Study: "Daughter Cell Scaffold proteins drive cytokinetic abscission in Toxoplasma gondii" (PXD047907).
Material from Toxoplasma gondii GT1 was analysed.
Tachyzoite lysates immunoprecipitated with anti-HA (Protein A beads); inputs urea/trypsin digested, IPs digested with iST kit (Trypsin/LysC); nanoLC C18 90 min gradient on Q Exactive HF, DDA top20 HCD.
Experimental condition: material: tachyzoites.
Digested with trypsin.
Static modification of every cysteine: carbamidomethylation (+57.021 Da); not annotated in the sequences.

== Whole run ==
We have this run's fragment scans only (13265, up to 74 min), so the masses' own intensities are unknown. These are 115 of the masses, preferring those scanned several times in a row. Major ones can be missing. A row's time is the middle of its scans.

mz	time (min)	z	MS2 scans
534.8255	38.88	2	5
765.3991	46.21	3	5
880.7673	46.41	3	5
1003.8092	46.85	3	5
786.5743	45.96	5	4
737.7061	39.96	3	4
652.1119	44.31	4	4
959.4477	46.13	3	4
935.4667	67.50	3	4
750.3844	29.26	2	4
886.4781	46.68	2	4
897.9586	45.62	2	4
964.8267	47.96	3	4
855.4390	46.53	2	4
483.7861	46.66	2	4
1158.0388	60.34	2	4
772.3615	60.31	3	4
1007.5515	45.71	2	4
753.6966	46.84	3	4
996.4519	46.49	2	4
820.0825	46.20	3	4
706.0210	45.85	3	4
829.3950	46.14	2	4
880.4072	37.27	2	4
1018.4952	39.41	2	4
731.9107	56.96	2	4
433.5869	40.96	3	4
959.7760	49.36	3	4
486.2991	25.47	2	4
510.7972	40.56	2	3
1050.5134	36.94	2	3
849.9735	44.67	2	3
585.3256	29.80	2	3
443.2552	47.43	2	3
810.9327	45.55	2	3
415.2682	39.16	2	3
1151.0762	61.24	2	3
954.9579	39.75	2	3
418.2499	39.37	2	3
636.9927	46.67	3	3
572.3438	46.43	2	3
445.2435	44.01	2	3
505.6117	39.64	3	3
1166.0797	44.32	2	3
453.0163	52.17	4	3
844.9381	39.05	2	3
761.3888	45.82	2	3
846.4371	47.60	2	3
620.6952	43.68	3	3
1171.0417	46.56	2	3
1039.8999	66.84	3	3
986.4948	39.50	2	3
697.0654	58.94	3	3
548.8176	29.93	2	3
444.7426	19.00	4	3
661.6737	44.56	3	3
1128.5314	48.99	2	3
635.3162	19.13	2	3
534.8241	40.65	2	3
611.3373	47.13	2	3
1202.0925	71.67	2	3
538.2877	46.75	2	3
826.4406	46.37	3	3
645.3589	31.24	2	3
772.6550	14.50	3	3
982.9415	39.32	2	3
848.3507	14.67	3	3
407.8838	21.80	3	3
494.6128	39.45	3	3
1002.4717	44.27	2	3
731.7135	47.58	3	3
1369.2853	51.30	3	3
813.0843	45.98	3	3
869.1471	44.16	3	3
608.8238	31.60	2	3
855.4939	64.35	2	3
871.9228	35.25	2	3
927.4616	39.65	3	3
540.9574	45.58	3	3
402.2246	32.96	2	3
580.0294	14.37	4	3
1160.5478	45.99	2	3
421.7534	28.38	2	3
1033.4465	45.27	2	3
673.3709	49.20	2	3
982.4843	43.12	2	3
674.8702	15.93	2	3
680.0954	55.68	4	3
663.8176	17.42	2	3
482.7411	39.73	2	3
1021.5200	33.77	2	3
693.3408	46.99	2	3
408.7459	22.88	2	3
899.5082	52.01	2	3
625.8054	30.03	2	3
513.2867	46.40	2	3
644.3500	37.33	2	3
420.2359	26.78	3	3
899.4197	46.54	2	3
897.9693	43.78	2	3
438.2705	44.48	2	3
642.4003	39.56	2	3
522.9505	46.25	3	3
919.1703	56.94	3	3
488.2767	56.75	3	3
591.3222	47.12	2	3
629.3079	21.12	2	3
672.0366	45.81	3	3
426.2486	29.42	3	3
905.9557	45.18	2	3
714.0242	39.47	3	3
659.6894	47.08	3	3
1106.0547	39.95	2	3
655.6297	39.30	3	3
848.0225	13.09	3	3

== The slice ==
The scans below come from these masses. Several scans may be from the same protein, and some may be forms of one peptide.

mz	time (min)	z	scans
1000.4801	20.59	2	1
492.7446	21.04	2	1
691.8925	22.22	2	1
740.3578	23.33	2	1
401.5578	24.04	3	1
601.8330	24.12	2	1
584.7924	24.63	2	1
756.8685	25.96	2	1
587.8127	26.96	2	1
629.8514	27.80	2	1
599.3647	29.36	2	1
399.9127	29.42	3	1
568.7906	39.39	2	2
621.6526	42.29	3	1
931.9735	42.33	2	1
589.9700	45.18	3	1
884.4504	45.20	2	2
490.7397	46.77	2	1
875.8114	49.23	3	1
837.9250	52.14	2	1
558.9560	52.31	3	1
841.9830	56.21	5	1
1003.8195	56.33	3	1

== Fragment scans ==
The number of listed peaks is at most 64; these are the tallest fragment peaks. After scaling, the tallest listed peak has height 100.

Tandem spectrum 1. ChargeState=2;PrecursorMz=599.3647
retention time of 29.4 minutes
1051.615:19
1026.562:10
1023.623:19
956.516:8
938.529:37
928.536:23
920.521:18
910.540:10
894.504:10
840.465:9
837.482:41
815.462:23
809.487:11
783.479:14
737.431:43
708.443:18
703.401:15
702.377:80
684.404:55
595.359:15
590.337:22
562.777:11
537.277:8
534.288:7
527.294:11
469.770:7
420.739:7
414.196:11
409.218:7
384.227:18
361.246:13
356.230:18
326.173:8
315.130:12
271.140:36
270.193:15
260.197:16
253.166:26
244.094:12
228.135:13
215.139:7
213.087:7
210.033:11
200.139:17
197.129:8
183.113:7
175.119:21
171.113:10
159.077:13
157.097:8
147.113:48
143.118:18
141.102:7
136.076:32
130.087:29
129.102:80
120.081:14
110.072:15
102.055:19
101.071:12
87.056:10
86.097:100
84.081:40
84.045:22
Annotated peaks: 147.113 is y1 | 260.197 is y2 | 361.246 is y3 | 928.536 is y8 | 270.193 is b2 | 595.359 is b5 | 708.443 is b6 | 837.482 is b7 | 938.529 is b8 | 469.770 is b8(2+) | 1051.615 is b9 | 129.102 is y1-H2O | 130.087 is y1-NH3 | 253.166 is b2-NH3 | 920.521 is b8-H2O | 809.487 is a7 | 910.540 is a8 | 1023.623 is a9 | 326.173 is int PEV | 84.045 is immonium E-H2O | 84.081 is immonium K-NH3 | 86.097 is immonium L/I | 102.055 is immonium E
Proposed sequence: LRPEVLETLK
Estimated probability: 0.99
Source protein: Transketolase (TGGT1_318310, S7VTA7)

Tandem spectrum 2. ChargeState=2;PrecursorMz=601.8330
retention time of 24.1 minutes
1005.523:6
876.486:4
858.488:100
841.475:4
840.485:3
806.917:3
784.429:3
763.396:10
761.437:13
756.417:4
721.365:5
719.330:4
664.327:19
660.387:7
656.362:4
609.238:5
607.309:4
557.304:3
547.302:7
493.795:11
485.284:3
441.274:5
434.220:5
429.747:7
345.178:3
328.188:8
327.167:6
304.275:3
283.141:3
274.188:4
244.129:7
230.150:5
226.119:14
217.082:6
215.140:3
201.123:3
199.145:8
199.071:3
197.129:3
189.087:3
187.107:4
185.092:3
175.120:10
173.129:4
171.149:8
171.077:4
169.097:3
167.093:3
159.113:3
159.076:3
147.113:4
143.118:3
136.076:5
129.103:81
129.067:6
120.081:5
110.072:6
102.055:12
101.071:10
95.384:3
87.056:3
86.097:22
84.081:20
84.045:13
Annotated peaks: 175.120 is y1 | 274.188 is y2 | 434.220 is y3 | 547.302 is y4 | 660.387 is y5 | 761.437 is y6 | 858.488 is y7 | 429.747 is y7(2+) | 493.795 is y8(2+) | 217.082 is b2 | 345.178 is b3 | 656.362 is b6 | 840.485 is y7-H2O | 485.284 is y8-NH3(2+) | 199.071 is b2-H2O | 327.167 is b3-H2O | 189.087 is a2 | 84.081 is immonium K-NH3 | 86.097 is immonium L/I
Proposed sequence: TDKPTLICVR
Estimated probability: 0.99
Source protein: Transketolase (TGGT1_318310, S7VTA7)
Likely interfering peptide: VVELVGGGSASTK/2 at m/z 602.33, with 147.113 is y1 | 199.145 is b2 | 328.188 is b3 | 441.274 is b4 | 607.309 is y7 | 664.327 is y8 | 763.396 is y9 | 1005.523 is y11

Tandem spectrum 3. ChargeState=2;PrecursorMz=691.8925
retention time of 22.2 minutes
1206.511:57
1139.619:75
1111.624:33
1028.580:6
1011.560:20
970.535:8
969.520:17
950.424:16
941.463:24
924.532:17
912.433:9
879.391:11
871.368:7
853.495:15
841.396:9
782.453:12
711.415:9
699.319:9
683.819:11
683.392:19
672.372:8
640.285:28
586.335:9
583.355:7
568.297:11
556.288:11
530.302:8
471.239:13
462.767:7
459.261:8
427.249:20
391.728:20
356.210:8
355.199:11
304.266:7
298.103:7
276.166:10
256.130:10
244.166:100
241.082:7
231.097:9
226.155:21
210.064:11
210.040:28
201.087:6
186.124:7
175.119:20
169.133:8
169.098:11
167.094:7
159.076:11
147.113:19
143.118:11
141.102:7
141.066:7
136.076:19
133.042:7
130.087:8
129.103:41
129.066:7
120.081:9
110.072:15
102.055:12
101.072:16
Annotated peaks: 147.113 is y1 | 244.166 is y2 | 459.261 is y4 | 530.302 is y5 | 672.372 is y7 | 583.355 is b5 | 711.415 is b6 | 356.210 is b6(2+) | 782.453 is b7 | 391.728 is b7(2+) | 853.495 is b8 | 427.249 is b8(2+) | 924.532 is b9 | 462.767 is b9(2+) | 1011.560 is b10 | 1139.619 is b11 | 129.103 is y1-H2O | 130.087 is y1-NH3 | 226.155 is y2-H2O | 355.199 is y3-NH3 | 1111.624 is a11 | 101.072 is immonium Q | 102.055 is immonium E
Proposed sequence: RLEALQAAASQPK
Estimated probability: 0.99
Source protein: Uncharacterized protein (TGGT1_270010, S7V4Y2)

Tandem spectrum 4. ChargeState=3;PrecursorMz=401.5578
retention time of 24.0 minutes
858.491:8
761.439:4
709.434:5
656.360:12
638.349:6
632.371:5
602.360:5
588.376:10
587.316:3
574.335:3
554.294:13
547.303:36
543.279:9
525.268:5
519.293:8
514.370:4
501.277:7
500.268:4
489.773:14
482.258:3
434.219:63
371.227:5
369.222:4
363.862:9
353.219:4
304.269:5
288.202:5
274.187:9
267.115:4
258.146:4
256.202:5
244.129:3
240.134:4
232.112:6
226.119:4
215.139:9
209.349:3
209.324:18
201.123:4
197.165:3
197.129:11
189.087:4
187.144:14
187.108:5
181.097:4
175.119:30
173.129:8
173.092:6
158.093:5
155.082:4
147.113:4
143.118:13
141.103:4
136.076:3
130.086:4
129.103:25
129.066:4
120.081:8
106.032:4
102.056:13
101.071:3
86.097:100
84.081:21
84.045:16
The same neutral mass as scan 2, at another charge and at about the same time. Recurring here: scan 2's b6, y1, y2, y3, y4, y6 and y7.
Annotated peaks: 175.119 is y1 | 274.187 is y2 | 434.219 is y3 | 547.303 is y4 | 761.439 is y6 | 858.491 is y7 | 173.092 is b3(2+) | 543.279 is b5 | 656.360 is b6 | 158.093 is y1-NH3 | 525.268 is b5-H2O | 638.349 is b6-H2O | 189.087 is a2 | 187.144 is int TL-CO | 197.129 is int TL-H2O | 215.139 is int TL | 244.129 is int DK | 84.081 is immonium K-NH3 | 86.097 is immonium L/I
Proposed sequence: TDKPTLICVR
Estimated probability: 0.99
Source protein: Transketolase (TGGT1_318310, S7VTA7)

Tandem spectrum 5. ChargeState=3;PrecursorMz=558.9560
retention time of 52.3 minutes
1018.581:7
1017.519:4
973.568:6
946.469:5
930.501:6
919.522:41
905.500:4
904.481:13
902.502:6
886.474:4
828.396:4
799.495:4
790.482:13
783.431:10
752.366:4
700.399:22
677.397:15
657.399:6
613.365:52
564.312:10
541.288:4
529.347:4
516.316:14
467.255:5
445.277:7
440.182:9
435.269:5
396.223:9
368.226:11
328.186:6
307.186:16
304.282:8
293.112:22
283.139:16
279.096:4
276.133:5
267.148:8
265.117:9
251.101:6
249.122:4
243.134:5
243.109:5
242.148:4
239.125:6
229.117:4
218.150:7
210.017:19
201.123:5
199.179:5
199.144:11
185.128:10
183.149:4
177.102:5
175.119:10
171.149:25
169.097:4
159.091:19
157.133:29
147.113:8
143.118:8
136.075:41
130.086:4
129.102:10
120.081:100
Annotated peaks: 147.113 is y1 | 218.150 is y2 | 445.277 is y4 | 516.316 is y5 | 613.365 is y6 | 307.186 is y6(2+) | 700.399 is y7 | 904.481 is y9 | 185.128 is b2 | 828.396 is b7 | 129.102 is y1-H2O | 130.086 is y1-NH3 | 201.123 is y2-NH3 | 886.474 is y9-H2O | 157.133 is a2 | 169.097 is int PA | 265.117 is int YE-CO | 283.139 is int PAN | 293.112 is int YE | 396.223 is int PANI | 440.182 is int YEF | 120.081 is immonium F | 136.075 is immonium Y
Proposed sequence: ALYEFFGFSPANIAK
Estimated probability: 0.99
Source protein: Transketolase (TGGT1_318310, S7VTA7)

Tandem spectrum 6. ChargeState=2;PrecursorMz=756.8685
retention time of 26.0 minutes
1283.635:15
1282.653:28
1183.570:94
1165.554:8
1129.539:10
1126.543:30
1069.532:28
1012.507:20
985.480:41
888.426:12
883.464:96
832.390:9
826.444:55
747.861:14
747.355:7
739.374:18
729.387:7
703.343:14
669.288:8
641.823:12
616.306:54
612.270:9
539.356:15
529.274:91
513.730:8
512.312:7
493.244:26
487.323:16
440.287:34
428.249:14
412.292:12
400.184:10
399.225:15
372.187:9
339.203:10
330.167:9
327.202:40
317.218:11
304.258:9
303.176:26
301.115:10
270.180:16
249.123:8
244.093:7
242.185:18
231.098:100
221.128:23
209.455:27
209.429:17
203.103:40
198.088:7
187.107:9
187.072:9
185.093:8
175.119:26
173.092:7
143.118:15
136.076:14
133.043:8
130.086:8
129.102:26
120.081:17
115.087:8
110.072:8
Annotated peaks: 175.119 is y1 | 303.176 is y2 | 529.274 is y4 | 616.306 is y5 | 729.387 is y6 | 826.444 is y7 | 883.464 is y8 | 1012.507 is y9 | 1069.532 is y10 | 1126.543 is y11 | 1183.570 is y12 | 641.823 is y13(2+) | 231.098 is b2 | 330.167 is b3 | 1165.554 is y12-H2O | 669.288 is b8-H2O | 203.103 is a2 | 747.861 is p-H2O(2+) | 185.093 is int SP | 187.072 is int GE | 244.093 is int GGE | 301.115 is int GGGE
Proposed sequence: TEVGGGEGPLSPEQR
Estimated probability: 0.99
Source protein: Poly(ADP-ribose) polymerase and DNA-Ligase Zn-finger region domain-containing protein (TGGT1_293510, S7UHM3)

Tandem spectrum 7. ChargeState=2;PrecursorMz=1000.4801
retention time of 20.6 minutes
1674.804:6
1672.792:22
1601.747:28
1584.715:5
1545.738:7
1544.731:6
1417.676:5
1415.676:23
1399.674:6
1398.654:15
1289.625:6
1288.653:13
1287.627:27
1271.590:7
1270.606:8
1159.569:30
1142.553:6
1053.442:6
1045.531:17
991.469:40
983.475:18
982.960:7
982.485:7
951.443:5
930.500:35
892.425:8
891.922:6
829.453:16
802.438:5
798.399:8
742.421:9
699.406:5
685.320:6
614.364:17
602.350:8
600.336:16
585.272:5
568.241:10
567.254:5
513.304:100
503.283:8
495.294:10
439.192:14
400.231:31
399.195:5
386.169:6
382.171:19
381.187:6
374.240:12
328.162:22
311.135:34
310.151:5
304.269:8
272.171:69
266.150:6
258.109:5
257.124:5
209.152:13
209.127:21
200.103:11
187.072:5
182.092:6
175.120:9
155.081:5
Annotated peaks: 175.120 is y1 | 272.171 is y2 | 400.231 is y3 | 614.364 is y5 | 742.421 is y6 | 829.453 is y7 | 930.500 is y8 | 1045.531 is y9 | 1159.569 is y10 | 1287.627 is y11 | 1415.676 is y12 | 1544.731 is y13 | 1601.747 is y14 | 1672.792 is y15 | 200.103 is b2 | 328.162 is b3 | 399.195 is b4 | 1142.553 is y10-NH3 | 1270.606 is y11-NH3 | 1398.654 is y12-NH3 | 1584.715 is y14-NH3 | 891.922 is y16-H2O(2+) | 892.425 is y16-NH3(2+) | 182.092 is b2-H2O | 310.151 is b3-H2O | 311.135 is b3-NH3 | 381.187 is b4-H2O | 382.171 is b4-NH3 | 439.192 is b5-NH3 | 567.254 is b6-H2O | 568.241 is b6-NH3 | 991.469 is p-H2O(2+) | 187.072 is int GE | 257.124 is int QQ | 258.109 is int EQ | 386.169 is int EQQ | 1545.738 is y13 isotope
Proposed sequence: QAQAGEQQNDTSQTLQPR
Estimated probability: 0.99
Source protein: Uncharacterized protein (TGGT1_270010, S7V4Y2)

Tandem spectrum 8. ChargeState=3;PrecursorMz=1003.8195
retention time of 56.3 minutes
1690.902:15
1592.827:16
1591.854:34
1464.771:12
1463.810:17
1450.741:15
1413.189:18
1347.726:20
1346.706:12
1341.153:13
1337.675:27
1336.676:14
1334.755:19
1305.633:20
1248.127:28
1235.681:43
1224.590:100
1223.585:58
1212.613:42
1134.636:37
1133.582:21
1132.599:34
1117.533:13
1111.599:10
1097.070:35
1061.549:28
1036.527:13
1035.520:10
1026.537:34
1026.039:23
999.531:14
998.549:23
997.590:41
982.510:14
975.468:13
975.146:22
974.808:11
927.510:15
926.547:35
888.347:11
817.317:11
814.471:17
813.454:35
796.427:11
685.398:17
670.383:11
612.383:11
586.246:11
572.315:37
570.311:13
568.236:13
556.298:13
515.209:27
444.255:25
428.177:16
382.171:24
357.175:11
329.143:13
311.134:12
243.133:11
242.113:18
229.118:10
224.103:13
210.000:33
Annotated peaks: 444.255 is y4 | 572.315 is y6 | 685.398 is y7 | 813.454 is y8 | 926.547 is y9 | 997.590 is y10 | 1134.636 is y11 | 1235.681 is y12 | 1334.755 is y13 | 1463.810 is y14 | 1591.854 is y15 | 796.427 is y15(2+) | 1690.902 is y16 | 982.510 is y18(2+) | 1026.039 is y19(2+) | 1061.549 is y20(2+) | 1097.070 is y21(2+) | 1132.599 is y22(2+) | 1212.613 is y23(2+) | 1248.127 is y24(2+) | 1305.633 is y25(2+) | 1341.153 is y26(2+) | 1413.189 is y28(2+) | 974.808 is y29(3+) | 242.113 is b3 | 329.143 is b4 | 515.209 is b6 | 586.246 is b7 | 817.317 is b9 | 888.347 is b10 | 224.103 is b3-H2O | 311.134 is b4-H2O | 382.171 is b5-H2O | 568.236 is b7-H2O | 229.118 is int EV | 357.175 is int VQE | 428.177 is int PGSAD | 975.146 is y29(3+) isotope | 1026.537 is y19(2+) isotope
Proposed sequence: SPGSADACAAASCLVQEVTHAIQLGAPTAR
Estimated probability: 0.99
Source protein: Ankyrin repeat-containing protein (TGGT1_254510, S7VVM0)

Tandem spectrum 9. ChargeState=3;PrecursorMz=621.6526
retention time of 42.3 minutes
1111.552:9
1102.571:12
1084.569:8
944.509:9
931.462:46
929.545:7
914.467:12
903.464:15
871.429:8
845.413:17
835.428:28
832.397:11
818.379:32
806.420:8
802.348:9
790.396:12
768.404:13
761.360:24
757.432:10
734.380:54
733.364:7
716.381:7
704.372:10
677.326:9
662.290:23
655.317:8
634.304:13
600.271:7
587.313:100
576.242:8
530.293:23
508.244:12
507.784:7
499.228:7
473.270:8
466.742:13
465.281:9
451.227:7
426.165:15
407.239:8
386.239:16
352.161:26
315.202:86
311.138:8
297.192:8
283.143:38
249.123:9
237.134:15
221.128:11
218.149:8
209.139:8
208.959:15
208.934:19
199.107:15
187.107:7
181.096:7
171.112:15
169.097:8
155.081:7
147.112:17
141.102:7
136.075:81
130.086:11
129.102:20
Annotated peaks: 147.112 is y1 | 218.149 is y2 | 315.202 is y3 | 386.239 is y4 | 473.270 is y5 | 530.293 is y6 | 587.313 is y7 | 734.380 is y8 | 835.428 is y9 | 466.742 is y10(2+) | 311.138 is b2 | 426.165 is b3 | 662.290 is b5 | 761.360 is b6 | 818.379 is b7 | 931.462 is b8 | 129.102 is y1-H2O | 130.086 is y1-NH3 | 297.192 is y3-H2O | 914.467 is y10-H2O | 1084.569 is y12-H2O | 1111.552 is b10-H2O | 283.143 is a2 | 733.364 is a6 | 903.464 is a8 | 141.102 is int AP-CO | 169.097 is int AP | 171.112 is int GL | 181.096 is int PT-H2O | 199.107 is int PT | 209.139 is int VH-CO | 221.128 is int TF-CO | 237.134 is int VH | 249.123 is int TF | 352.161 is int DVH | 407.239 is int HVGL | 451.227 is int DVHV | 499.228 is int FDVH | 136.075 is immonium Y
Proposed sequence: YFDVHVGLPTFGGSAPAK
Estimated probability: 0.99
Source protein: Transketolase (TGGT1_318310, S7VTA7)

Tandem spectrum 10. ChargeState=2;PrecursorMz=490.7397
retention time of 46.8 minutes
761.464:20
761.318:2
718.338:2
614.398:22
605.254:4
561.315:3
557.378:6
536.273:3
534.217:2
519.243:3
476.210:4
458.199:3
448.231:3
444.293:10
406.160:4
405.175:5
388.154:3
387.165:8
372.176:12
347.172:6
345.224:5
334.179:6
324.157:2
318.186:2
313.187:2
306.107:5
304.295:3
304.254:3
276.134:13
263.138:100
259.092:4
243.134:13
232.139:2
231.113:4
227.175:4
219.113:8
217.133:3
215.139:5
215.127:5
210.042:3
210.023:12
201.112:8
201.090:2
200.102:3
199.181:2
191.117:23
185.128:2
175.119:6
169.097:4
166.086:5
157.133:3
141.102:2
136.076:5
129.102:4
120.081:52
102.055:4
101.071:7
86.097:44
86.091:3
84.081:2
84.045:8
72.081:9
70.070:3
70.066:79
Annotated peaks: 166.086 is y1 | 263.138 is y2 | 334.179 is y3 | 243.134 is b2 | 372.176 is b3 | 519.243 is b4 | 718.338 is b6 | 215.139 is a2 | 141.102 is int AP-CO | 169.097 is int AP | 200.102 is int QA | 259.092 is int EE | 276.134 is int FQ | 347.172 is int FQA | 387.165 is int EFQ-H2O | 405.175 is int EFQ | 406.160 is int EEF | 476.210 is int EFQA | 534.217 is int EEFQ | 70.066 is immonium P | 84.045 is immonium E-H2O | 86.097 is immonium L/I | 101.071 is immonium Q | 102.055 is immonium E | 120.081 is immonium F
Proposed sequence: IEEFQAPF
Estimated probability: 0.99
Source protein: Transketolase (TGGT1_318310, S7VTA7)

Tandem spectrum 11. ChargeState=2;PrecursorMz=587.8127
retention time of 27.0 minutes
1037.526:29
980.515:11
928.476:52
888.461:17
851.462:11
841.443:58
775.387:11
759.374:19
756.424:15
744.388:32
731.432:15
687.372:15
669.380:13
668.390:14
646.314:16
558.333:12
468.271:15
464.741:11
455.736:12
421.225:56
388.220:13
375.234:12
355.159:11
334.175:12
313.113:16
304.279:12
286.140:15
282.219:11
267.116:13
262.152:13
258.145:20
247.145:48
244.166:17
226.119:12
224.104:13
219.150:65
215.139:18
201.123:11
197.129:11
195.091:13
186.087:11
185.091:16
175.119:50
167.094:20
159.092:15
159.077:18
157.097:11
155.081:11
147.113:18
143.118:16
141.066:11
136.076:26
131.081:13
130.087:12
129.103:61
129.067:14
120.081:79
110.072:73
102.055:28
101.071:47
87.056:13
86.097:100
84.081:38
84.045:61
Annotated peaks: 147.113 is y1 | 244.166 is y2 | 388.220 is y4 | 687.372 is y7 | 744.388 is y8 | 841.443 is y9 | 421.225 is y9(2+) | 928.476 is y10 | 464.741 is y10(2+) | 247.145 is b2 | 334.175 is b3 | 129.103 is y1-H2O | 130.087 is y1-NH3 | 455.736 is y10-H2O(2+) | 219.150 is a2 | 355.159 is int PGEA | 84.045 is immonium E-H2O | 84.081 is immonium K-NH3 | 102.055 is immonium E | 120.081 is immonium F
Proposed sequence: VFSPGEAVGSPK
Estimated probability: 0.99
Source protein: Poly(ADP-ribose) polymerase and DNA-Ligase Zn-finger region domain-containing protein (TGGT1_293510, S7UHM3)

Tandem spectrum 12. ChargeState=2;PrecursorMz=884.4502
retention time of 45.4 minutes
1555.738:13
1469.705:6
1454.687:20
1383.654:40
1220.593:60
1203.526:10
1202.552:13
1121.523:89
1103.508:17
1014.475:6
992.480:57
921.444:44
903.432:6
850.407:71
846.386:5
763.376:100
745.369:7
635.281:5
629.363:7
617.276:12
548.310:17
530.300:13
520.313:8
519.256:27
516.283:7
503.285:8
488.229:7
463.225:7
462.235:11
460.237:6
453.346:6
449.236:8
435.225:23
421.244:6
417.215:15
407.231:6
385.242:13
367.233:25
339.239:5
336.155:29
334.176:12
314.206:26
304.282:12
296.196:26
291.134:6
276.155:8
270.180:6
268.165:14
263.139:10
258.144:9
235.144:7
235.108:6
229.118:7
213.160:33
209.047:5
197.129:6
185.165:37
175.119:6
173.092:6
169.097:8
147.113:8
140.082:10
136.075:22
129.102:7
Annotated peaks: 147.113 is y1 | 276.155 is y2 | 462.235 is y3 | 519.256 is y4 | 763.376 is y6 | 850.407 is y7 | 921.444 is y8 | 992.480 is y9 | 1121.523 is y10 | 1220.593 is y11 | 1383.654 is y12 | 1454.687 is y13 | 1555.738 is y14 | 213.160 is b2 | 314.206 is b3 | 385.242 is b4 | 548.310 is b5 | 129.102 is y1-H2O | 258.144 is y2-H2O | 745.369 is y6-H2O | 903.432 is y8-H2O | 488.229 is y9-NH3(2+) | 1103.508 is y10-H2O | 296.196 is b3-H2O | 367.233 is b4-H2O | 530.300 is b5-H2O | 629.363 is b6-H2O | 185.165 is a2 | 520.313 is a5 | 173.092 is int TA | 229.118 is int VE | 235.108 is int AY | 235.144 is int YV-CO | 263.139 is int YV | 334.176 is int AYV | 336.155 is int TAY | 435.225 is int TAYV | 449.236 is int LTAY | 136.075 is immonium Y
Proposed sequence: VLTAYVEAASPFGWEK
Estimated probability: 0.99
Source protein: Transketolase (TGGT1_318310, S7VTA7)

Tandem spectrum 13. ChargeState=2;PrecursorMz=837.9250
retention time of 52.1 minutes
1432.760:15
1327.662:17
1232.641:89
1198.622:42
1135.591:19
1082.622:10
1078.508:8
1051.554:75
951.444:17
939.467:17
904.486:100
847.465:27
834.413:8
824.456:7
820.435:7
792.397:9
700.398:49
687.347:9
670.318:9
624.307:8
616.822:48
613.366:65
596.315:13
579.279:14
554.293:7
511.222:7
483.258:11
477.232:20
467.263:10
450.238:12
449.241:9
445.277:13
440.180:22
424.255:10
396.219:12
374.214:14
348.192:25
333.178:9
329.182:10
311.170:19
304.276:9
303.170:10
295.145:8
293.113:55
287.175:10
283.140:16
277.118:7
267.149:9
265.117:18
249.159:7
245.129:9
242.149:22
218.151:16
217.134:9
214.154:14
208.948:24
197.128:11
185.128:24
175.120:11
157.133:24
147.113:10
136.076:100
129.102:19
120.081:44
The same neutral mass as scan 5, at another charge and at about the same time. Shared peaks include scan 5's b2, y1, y2, y4, y6, y7 and y9.
Annotated peaks: 147.113 is y1 | 218.151 is y2 | 445.277 is y4 | 613.366 is y6 | 700.398 is y7 | 847.465 is y8 | 904.486 is y9 | 1051.554 is y10 | 1198.622 is y11 | 1327.662 is y12 | 185.128 is b2 | 348.192 is b3 | 477.232 is b4 | 624.307 is b5 | 129.102 is y1-H2O | 157.133 is a2 | 449.241 is a4 | 265.117 is int YE-CO | 267.149 is int FF-CO | 277.118 is int EF | 283.140 is int PAN | 293.113 is int YE | 295.145 is int FF | 440.180 is int YEF | 467.263 is int PANIA | 120.081 is immonium F | 136.076 is immonium Y
Proposed sequence: ALYEFFGFSPANIAK
Estimated probability: 0.99
Source protein: Transketolase (TGGT1_318310, S7VTA7)

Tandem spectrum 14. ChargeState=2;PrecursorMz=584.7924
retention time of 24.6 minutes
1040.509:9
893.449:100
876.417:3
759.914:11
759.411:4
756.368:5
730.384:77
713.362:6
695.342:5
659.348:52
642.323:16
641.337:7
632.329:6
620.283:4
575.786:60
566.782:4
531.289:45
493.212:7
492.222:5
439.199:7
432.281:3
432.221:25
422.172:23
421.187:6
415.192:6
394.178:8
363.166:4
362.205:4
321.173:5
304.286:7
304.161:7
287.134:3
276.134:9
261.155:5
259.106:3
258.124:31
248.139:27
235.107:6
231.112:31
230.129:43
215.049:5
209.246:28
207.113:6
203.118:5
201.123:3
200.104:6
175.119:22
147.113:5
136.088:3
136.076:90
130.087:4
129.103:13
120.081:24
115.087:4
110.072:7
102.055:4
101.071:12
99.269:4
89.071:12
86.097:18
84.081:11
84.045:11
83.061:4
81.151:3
Annotated peaks: 175.119 is y1 | 304.161 is y2 | 432.221 is y3 | 531.289 is y4 | 659.348 is y5 | 730.384 is y6 | 893.449 is y7 | 1040.509 is y8 | 276.134 is b2 | 439.199 is b3 | 287.134 is y2-NH3 | 415.192 is y3-NH3 | 641.337 is y5-H2O | 642.323 is y5-NH3 | 321.173 is y5-H2O(2+) | 713.362 is y6-NH3 | 876.417 is y7-NH3 | 258.124 is b2-H2O | 259.106 is b2-NH3 | 421.187 is b3-H2O | 422.172 is b3-NH3 | 492.222 is b4-H2O | 493.212 is b4-NH3 | 620.283 is b5-H2O | 101.071 is a1 | 248.139 is a2 | 575.786 is p-H2O(2+) | 200.104 is int AQ | 207.113 is int YA-CO | 235.107 is int YA | 363.166 is int YAQ | 84.045 is immonium E-H2O | 102.055 is immonium E | 120.081 is immonium F | 136.076 is immonium Y
Proposed sequence: QFYAQVQER
Estimated probability: 0.99
Source protein: Transketolase (TGGT1_318310, S7VTA7)

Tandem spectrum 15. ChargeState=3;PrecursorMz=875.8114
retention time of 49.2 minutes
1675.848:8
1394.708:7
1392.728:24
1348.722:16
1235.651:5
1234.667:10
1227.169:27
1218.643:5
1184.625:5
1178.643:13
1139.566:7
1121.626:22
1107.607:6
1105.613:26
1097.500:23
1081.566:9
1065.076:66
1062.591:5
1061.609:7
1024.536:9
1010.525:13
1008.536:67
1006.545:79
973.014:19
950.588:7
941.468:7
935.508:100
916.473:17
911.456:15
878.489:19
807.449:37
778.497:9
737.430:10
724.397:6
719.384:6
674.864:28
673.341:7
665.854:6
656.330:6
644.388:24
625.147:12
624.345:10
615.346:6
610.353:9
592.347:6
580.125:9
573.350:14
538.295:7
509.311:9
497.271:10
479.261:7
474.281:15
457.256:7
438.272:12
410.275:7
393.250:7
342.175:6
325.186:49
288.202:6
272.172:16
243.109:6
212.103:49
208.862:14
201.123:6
Annotated peaks: 288.202 is y2 | 474.281 is y3 | 573.350 is y4 | 644.388 is y5 | 807.449 is y6 | 878.489 is y7 | 935.508 is y8 | 1006.545 is y9 | 1105.613 is y10 | 1234.667 is y11 | 1392.728 is y13 | 1675.848 is y16 | 916.473 is y17(2+) | 973.014 is y18(2+) | 1008.536 is y19(2+) | 1065.076 is y20(2+) | 1121.626 is y21(2+) | 1178.643 is y22(2+) | 1227.169 is y23(2+) | 497.271 is b5 | 610.353 is b6 | 457.256 is y3-NH3 | 1218.643 is y23-NH3(2+) | 479.261 is b5-H2O | 592.347 is b6-H2O | 212.103 is int PN | 325.186 is int PNL | 438.272 is int PNLI | 509.311 is int PNLIA
Proposed sequence: ATPNLIAIRPADGTEVAGAYAVWLR
Estimated probability: 0.99
Source protein: Transketolase (TGGT1_318310, S7VTA7)

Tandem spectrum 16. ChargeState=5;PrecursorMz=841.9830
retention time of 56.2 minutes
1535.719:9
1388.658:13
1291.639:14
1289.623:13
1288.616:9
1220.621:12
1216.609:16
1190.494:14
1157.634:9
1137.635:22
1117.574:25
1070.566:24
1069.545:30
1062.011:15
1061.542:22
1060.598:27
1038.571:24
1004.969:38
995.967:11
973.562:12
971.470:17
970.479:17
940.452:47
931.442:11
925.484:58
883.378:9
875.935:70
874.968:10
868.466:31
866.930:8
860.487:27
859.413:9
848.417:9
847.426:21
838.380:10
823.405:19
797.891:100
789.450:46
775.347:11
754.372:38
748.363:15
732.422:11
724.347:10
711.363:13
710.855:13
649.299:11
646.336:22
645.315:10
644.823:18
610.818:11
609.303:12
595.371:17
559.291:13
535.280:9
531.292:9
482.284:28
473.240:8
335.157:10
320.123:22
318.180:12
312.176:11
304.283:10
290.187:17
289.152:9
Annotated peaks: 312.176 is y2 | 482.284 is y4 | 595.371 is y5 | 732.422 is y6 | 789.450 is y7 | 860.487 is y8 | 973.562 is y9 | 1060.598 is y10 | 1220.621 is y11 | 610.818 is y11(2+) | 646.336 is y12(2+) | 710.855 is y13(2+) | 754.372 is y14(2+) | 797.891 is y15(2+) | 847.426 is y16(2+) | 875.935 is y17(2+) | 940.452 is y18(2+) | 1004.969 is y19(2+) | 320.123 is b3 | 1388.658 is b12 | 1535.719 is b13 | 866.930 is y17-H2O(2+) | 931.442 is y18-H2O(2+) | 995.967 is y19-H2O(2+) | 838.380 is p-H2O(5+) | 473.240 is int PLFD | 711.363 is y13(2+) isotope
Proposed sequence: DGFPLFDNHVFVFCGDGCLEEGVSSEACSLAGHLGLHR
Estimated probability: 0.99
Source protein: Transketolase (TGGT1_318310, S7VTA7)

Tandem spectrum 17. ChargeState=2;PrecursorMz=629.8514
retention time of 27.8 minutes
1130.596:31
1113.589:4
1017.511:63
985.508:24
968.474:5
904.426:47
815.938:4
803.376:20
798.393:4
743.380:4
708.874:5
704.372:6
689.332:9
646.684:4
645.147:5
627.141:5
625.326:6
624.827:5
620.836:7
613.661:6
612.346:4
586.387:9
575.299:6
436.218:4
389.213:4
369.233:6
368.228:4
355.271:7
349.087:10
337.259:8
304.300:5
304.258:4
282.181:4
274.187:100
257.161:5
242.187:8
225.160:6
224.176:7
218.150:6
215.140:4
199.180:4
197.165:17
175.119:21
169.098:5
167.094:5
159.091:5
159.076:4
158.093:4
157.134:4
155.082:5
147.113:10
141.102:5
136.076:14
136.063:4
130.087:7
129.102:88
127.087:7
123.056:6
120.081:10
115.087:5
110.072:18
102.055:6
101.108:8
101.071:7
Annotated peaks: 175.119 is y1 | 274.187 is y2 | 389.213 is y3 | 575.299 is y4 | 689.332 is y5 | 803.376 is y6 | 904.426 is y7 | 1017.511 is y8 | 1130.596 is y9 | 242.187 is b2 | 355.271 is b3 | 985.508 is b8 | 158.093 is y1-NH3 | 257.161 is y2-NH3 | 224.176 is b2-H2O | 225.160 is b2-NH3 | 337.259 is b3-H2O | 968.474 is b8-NH3 | 101.108 is a1 | 620.836 is p-H2O(2+) | 215.140 is int LT | 159.091 is immonium W
Proposed sequence: KLLTNNWDVR
Estimated probability: 0.99
Source protein: Transketolase (TGGT1_318310, S7VTA7)

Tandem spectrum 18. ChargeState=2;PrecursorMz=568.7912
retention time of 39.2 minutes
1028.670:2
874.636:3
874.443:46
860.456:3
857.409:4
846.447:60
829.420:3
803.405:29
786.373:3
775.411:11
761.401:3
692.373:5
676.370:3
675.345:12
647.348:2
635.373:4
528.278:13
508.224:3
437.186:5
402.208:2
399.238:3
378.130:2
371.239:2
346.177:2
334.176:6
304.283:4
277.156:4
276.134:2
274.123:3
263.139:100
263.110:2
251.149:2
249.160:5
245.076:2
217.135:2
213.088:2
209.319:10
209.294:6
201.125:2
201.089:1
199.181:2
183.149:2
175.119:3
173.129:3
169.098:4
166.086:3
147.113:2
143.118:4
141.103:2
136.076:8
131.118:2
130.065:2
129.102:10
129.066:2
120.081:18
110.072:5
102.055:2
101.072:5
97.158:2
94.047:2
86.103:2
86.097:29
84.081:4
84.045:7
Compared with scan 10, this peptide measures about 156.10 Da heavier. The peaks in common include scan 10's y1, y2 and y3. Shifted by that mass: that scan's b2 to 399.238 (b3 here), b3 to 528.278 (b4 here), b4 to 675.345 (b5 here), b6 to 874.443 (b7 here).
Annotated peaks: 166.086 is y1 | 263.139 is y2 | 334.176 is y3 | 399.238 is b3 | 528.278 is b4 | 675.345 is b5 | 803.405 is b6 | 402.208 is b6(2+) | 874.443 is b7 | 786.373 is b6-NH3 | 857.409 is b7-NH3 | 371.239 is a3 | 647.348 is a5 | 775.411 is a6 | 846.447 is a7 | 141.103 is int AP-CO | 169.098 is int AP | 276.134 is int FQ | 84.045 is immonium E-H2O | 86.097 is immonium L/I | 101.072 is immonium Q | 102.055 is immonium E | 120.081 is immonium F
Proposed sequence: RIEEFQAPF
Estimated probability: 0.99
Source protein: Transketolase (TGGT1_318310, S7VTA7)

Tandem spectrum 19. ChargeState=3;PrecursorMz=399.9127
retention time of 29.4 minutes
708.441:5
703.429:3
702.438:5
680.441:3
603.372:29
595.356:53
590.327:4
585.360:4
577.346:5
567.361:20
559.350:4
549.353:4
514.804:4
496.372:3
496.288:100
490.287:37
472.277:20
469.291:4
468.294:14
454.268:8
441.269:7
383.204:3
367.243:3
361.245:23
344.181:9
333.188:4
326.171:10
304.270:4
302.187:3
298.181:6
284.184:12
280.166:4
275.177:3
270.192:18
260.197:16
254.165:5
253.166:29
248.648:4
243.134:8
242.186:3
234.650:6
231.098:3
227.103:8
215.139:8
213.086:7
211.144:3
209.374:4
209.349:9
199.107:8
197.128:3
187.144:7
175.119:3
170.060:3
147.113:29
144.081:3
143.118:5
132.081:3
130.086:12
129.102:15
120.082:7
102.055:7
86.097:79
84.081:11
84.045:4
The same neutral mass as scan 1, in a different charge state and at about the same time. Shared peaks include that scan's b2, b5, b6, y1, y2 and y3.
Annotated peaks: 147.113 is y1 | 260.197 is y2 | 361.245 is y3 | 490.287 is y4 | 603.372 is y5 | 302.187 is y5(2+) | 702.438 is y6 | 270.192 is b2 | 367.243 is b3 | 496.288 is b4 | 248.648 is b4(2+) | 595.356 is b5 | 298.181 is b5(2+) | 708.441 is b6 | 129.102 is y1-H2O | 130.086 is y1-NH3 | 242.186 is y2-H2O | 472.277 is y4-H2O | 585.360 is y5-H2O | 253.166 is b2-NH3 | 175.119 is b3-H2O(2+) | 577.346 is b5-H2O | 468.294 is a4 | 567.361 is a5 | 680.441 is a6 | 187.144 is int TL-CO | 197.128 is int TL-H2O | 199.107 is int PE-CO | 213.086 is int ET-H2O | 215.139 is int TL | 227.103 is int PE | 231.098 is int ET | 243.134 is int LE | 326.171 is int PEV | 344.181 is int LET | 383.204 is int RPE | 84.045 is immonium E-H2O | 84.081 is immonium K-NH3 | 86.097 is immonium L/I | 102.055 is immonium E
Proposed sequence: LRPEVLETLK
Estimated probability: 0.99
Source protein: Transketolase (TGGT1_318310, S7VTA7)

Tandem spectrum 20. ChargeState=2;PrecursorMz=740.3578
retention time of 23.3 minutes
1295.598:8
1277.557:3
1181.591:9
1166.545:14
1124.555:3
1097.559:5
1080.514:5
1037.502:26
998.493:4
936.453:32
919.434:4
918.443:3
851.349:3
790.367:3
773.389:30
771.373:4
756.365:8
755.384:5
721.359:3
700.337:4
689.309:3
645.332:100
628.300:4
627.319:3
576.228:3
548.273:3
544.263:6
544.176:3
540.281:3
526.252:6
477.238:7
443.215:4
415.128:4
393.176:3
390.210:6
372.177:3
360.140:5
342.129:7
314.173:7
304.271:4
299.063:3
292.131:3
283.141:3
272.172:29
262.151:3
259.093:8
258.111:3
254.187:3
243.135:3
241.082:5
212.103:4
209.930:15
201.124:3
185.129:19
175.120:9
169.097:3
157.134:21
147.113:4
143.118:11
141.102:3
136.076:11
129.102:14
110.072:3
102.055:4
Annotated peaks: 175.120 is y1 | 262.151 is y2 | 390.210 is y3 | 477.238 is y4 | 548.273 is y5 | 645.332 is y6 | 773.389 is y7 | 936.453 is y8 | 1037.502 is y9 | 1166.545 is y10 | 1295.598 is y11 | 185.129 is b2 | 314.173 is b3 | 443.215 is b4 | 544.263 is b5 | 627.319 is y6-H2O | 628.300 is y6-NH3 | 755.384 is y7-H2O | 756.365 is y7-NH3 | 918.443 is y8-H2O | 919.434 is y8-NH3 | 526.252 is b5-H2O | 689.309 is b6-H2O | 157.134 is a2 | 141.102 is int PA-CO | 169.097 is int PA | 241.082 is int EE-H2O | 243.135 is int LE | 259.093 is int EE | 292.131 is int YQ | 342.129 is int EET-H2O | 360.140 is int EET | 372.177 is int LEE | 393.176 is int TYQ | 102.055 is immonium E | 136.076 is immonium Y
Proposed sequence: ALEETYQPASQSR
Estimated probability: 0.99
Source protein: Ankyrin repeat-containing protein (TGGT1_254510, S7VVM0)

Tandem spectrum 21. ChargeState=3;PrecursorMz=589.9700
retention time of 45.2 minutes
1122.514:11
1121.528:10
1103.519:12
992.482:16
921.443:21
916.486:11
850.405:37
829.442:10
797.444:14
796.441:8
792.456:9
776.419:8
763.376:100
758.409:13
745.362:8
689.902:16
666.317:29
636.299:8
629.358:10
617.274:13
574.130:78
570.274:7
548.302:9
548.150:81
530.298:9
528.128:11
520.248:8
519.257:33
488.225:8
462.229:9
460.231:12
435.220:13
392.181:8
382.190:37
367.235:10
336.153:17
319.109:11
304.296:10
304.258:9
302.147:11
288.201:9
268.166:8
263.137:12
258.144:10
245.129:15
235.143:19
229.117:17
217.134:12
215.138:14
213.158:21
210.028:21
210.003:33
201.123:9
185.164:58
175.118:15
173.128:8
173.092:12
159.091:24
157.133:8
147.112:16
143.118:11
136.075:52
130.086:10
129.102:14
Same neutral mass as scan 12, at another charge and at about the same time. The peaks in common include that scan's y1, y3, y4, y6, y7, y8, y9 and y10.
Annotated peaks: 147.112 is y1 | 462.229 is y3 | 519.257 is y4 | 666.317 is y5 | 763.376 is y6 | 382.190 is y6(2+) | 850.405 is y7 | 921.443 is y8 | 992.482 is y9 | 1121.528 is y10 | 213.158 is b2 | 548.302 is b5 | 776.419 is b7 | 129.102 is y1-H2O | 130.086 is y1-NH3 | 258.144 is y2-H2O | 745.362 is y6-H2O | 488.225 is y9-NH3(2+) | 1103.519 is y10-H2O | 367.235 is b4-H2O | 530.298 is b5-H2O | 629.358 is b6-H2O | 758.409 is b7-H2O | 829.442 is b8-H2O | 185.164 is a2 | 173.092 is int TA | 201.123 is int VE-CO | 215.138 is int LT | 217.134 is int PF-CO | 229.117 is int VE | 235.143 is int YV-CO | 245.129 is int PF | 263.137 is int YV | 302.147 is int PFG | 336.153 is int TAY | 392.181 is int YVE | 435.220 is int TAYV | 136.075 is immonium Y | 159.091 is immonium W
Proposed sequence: VLTAYVEAASPFGWEK
Estimated probability: 0.99
Source protein: Transketolase (TGGT1_318310, S7VTA7)

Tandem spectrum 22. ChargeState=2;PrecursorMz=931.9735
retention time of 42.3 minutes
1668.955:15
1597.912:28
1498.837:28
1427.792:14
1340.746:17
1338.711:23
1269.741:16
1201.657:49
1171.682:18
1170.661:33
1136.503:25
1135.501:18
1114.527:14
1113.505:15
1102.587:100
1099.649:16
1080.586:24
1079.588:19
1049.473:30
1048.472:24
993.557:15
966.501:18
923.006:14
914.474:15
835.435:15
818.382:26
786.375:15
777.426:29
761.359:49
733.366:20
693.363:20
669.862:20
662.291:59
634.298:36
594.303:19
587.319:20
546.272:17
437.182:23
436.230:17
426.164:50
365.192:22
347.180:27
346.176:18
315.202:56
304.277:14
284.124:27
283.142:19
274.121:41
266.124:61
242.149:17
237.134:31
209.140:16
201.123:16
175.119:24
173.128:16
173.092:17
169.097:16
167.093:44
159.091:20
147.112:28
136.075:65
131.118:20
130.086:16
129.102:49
The same neutral mass as scan 9, at another charge and at about the same time. Recurring here: scan 9's b3, b5, b6, b7, y1, y3, y7 and y9.
Annotated peaks: 147.112 is y1 | 315.202 is y3 | 587.319 is y7 | 835.435 is y9 | 1102.587 is y12 | 1201.657 is y13 | 1338.711 is y14 | 669.862 is y14(2+) | 426.164 is b3 | 662.291 is b5 | 761.359 is b6 | 818.382 is b7 | 129.102 is y1-H2O | 130.086 is y1-NH3 | 201.123 is y2-NH3 | 914.474 is y10-H2O | 283.142 is a2 | 634.298 is a5 | 733.366 is a6 | 346.176 is int PTF | 136.075 is immonium Y
Proposed sequence: YFDVHVGLPTFGGSAPAK
Estimated probability: 0.99
Source protein: Transketolase (TGGT1_318310, S7VTA7)

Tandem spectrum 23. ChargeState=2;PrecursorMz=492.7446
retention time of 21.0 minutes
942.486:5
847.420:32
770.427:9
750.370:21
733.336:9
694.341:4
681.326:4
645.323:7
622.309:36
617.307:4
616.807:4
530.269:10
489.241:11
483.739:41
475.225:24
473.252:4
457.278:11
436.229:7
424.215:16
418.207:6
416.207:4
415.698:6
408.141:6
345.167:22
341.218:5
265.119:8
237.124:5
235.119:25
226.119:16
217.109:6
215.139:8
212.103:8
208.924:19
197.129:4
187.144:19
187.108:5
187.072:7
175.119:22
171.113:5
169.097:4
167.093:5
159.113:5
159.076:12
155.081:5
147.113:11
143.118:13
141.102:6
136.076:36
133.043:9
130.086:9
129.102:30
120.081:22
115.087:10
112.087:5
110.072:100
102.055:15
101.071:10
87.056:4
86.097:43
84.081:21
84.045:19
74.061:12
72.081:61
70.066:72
Annotated peaks: 175.119 is y1 | 436.229 is y3 | 622.309 is y4 | 750.370 is y5 | 847.420 is y6 | 424.215 is y6(2+) | 235.119 is b2 | 733.336 is y5-NH3 | 415.698 is y6-NH3(2+) | 217.109 is b2-H2O | 345.167 is b3-H2O | 483.739 is p-H2O(2+) | 226.119 is int PQ | 70.066 is immonium P | 84.045 is immonium Q-NH3 | 87.056 is immonium N | 101.071 is immonium Q | 110.072 is immonium H | 112.087 is immonium R-NH3 | 120.081 is immonium F
Proposed sequence: HPQWFNR
Estimated probability: 0.99
Source protein: Transketolase (TGGT1_318310, S7VTA7)

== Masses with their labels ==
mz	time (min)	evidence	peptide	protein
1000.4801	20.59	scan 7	QAQAGEQQNDTSQTLQPR	Uncharacterized protein (S7V4Y2)
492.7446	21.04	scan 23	HPQWFNR	Transketolase (S7VTA7)
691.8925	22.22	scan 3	RLEALQAAASQPK	Uncharacterized protein (S7V4Y2)
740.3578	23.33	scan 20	ALEETYQPASQSR	Ankyrin repeat-containing protein (S7VVM0)
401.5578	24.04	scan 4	TDKPTLICVR	Transketolase (S7VTA7)
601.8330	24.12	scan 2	TDKPTLICVR	Transketolase (S7VTA7)
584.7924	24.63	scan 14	QFYAQVQER	Transketolase (S7VTA7)
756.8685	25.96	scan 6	TEVGGGEGPLSPEQR	Poly(ADP-ribose) polymerase and DNA-Ligase Zn-finger region domain-containing protein (S7UHM3)
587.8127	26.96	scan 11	VFSPGEAVGSPK	Poly(ADP-ribose) polymerase and DNA-Ligase Zn-finger region domain-containing protein (S7UHM3)
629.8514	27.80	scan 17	KLLTNNWDVR	Transketolase (S7VTA7)
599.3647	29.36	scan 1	LRPEVLETLK	Transketolase (S7VTA7)
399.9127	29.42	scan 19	LRPEVLETLK	Transketolase (S7VTA7)
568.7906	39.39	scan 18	RIEEFQAPF	Transketolase (S7VTA7)
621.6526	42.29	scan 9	YFDVHVGLPTFGGSAPAK	Transketolase (S7VTA7)
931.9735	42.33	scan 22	YFDVHVGLPTFGGSAPAK	Transketolase (S7VTA7)
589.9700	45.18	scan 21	VLTAYVEAASPFGWEK	Transketolase (S7VTA7)
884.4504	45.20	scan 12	VLTAYVEAASPFGWEK	Transketolase (S7VTA7)
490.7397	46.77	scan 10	IEEFQAPF	Transketolase (S7VTA7)
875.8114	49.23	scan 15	ATPNLIAIRPADGTEVAGAYAVWLR	Transketolase (S7VTA7)
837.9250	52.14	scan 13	ALYEFFGFSPANIAK	Transketolase (S7VTA7)
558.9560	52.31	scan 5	ALYEFFGFSPANIAK	Transketolase (S7VTA7)
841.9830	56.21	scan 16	DGFPLFDNHVFVFCGDGCLEEGVSSEACSLAGHLGLHR	Transketolase (S7VTA7)
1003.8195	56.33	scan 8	SPGSADACAAASCLVQEVTHAIQLGAPTAR	Ankyrin repeat-containing protein (S7VVM0)

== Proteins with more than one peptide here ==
- Scans 1, 2, 4, 5, 9, 10, 12, 13, 14, 15, 16, 17, 18, 19, 21, 22 and 23: 12 peptides of Transketolase (TGGT1_318310, S7VTA7). These scans cover residues 82-88, 171-208, 267-276, 324-332, 366-375, 515-539, 601-610 and 642-699 of its 699 residues.
- Scans 3 and 7: 2 peptides of Uncharacterized protein (TGGT1_270010, S7V4Y2). These scans cover residues 40-52 and 423-440 of its 556 residues.
- Scans 6 and 11: 2 peptides of Poly(ADP-ribose) polymerase and DNA-Ligase Zn-finger region domain-containing protein (TGGT1_293510, S7UHM3). These scans cover residues 259-270 and 279-293 of its 392 residues.
- Scans 8 and 20: 2 peptides of Ankyrin repeat-containing protein (TGGT1_254510, S7VVM0). These scans cover residues 247-259 and 289-318 of its 626 residues.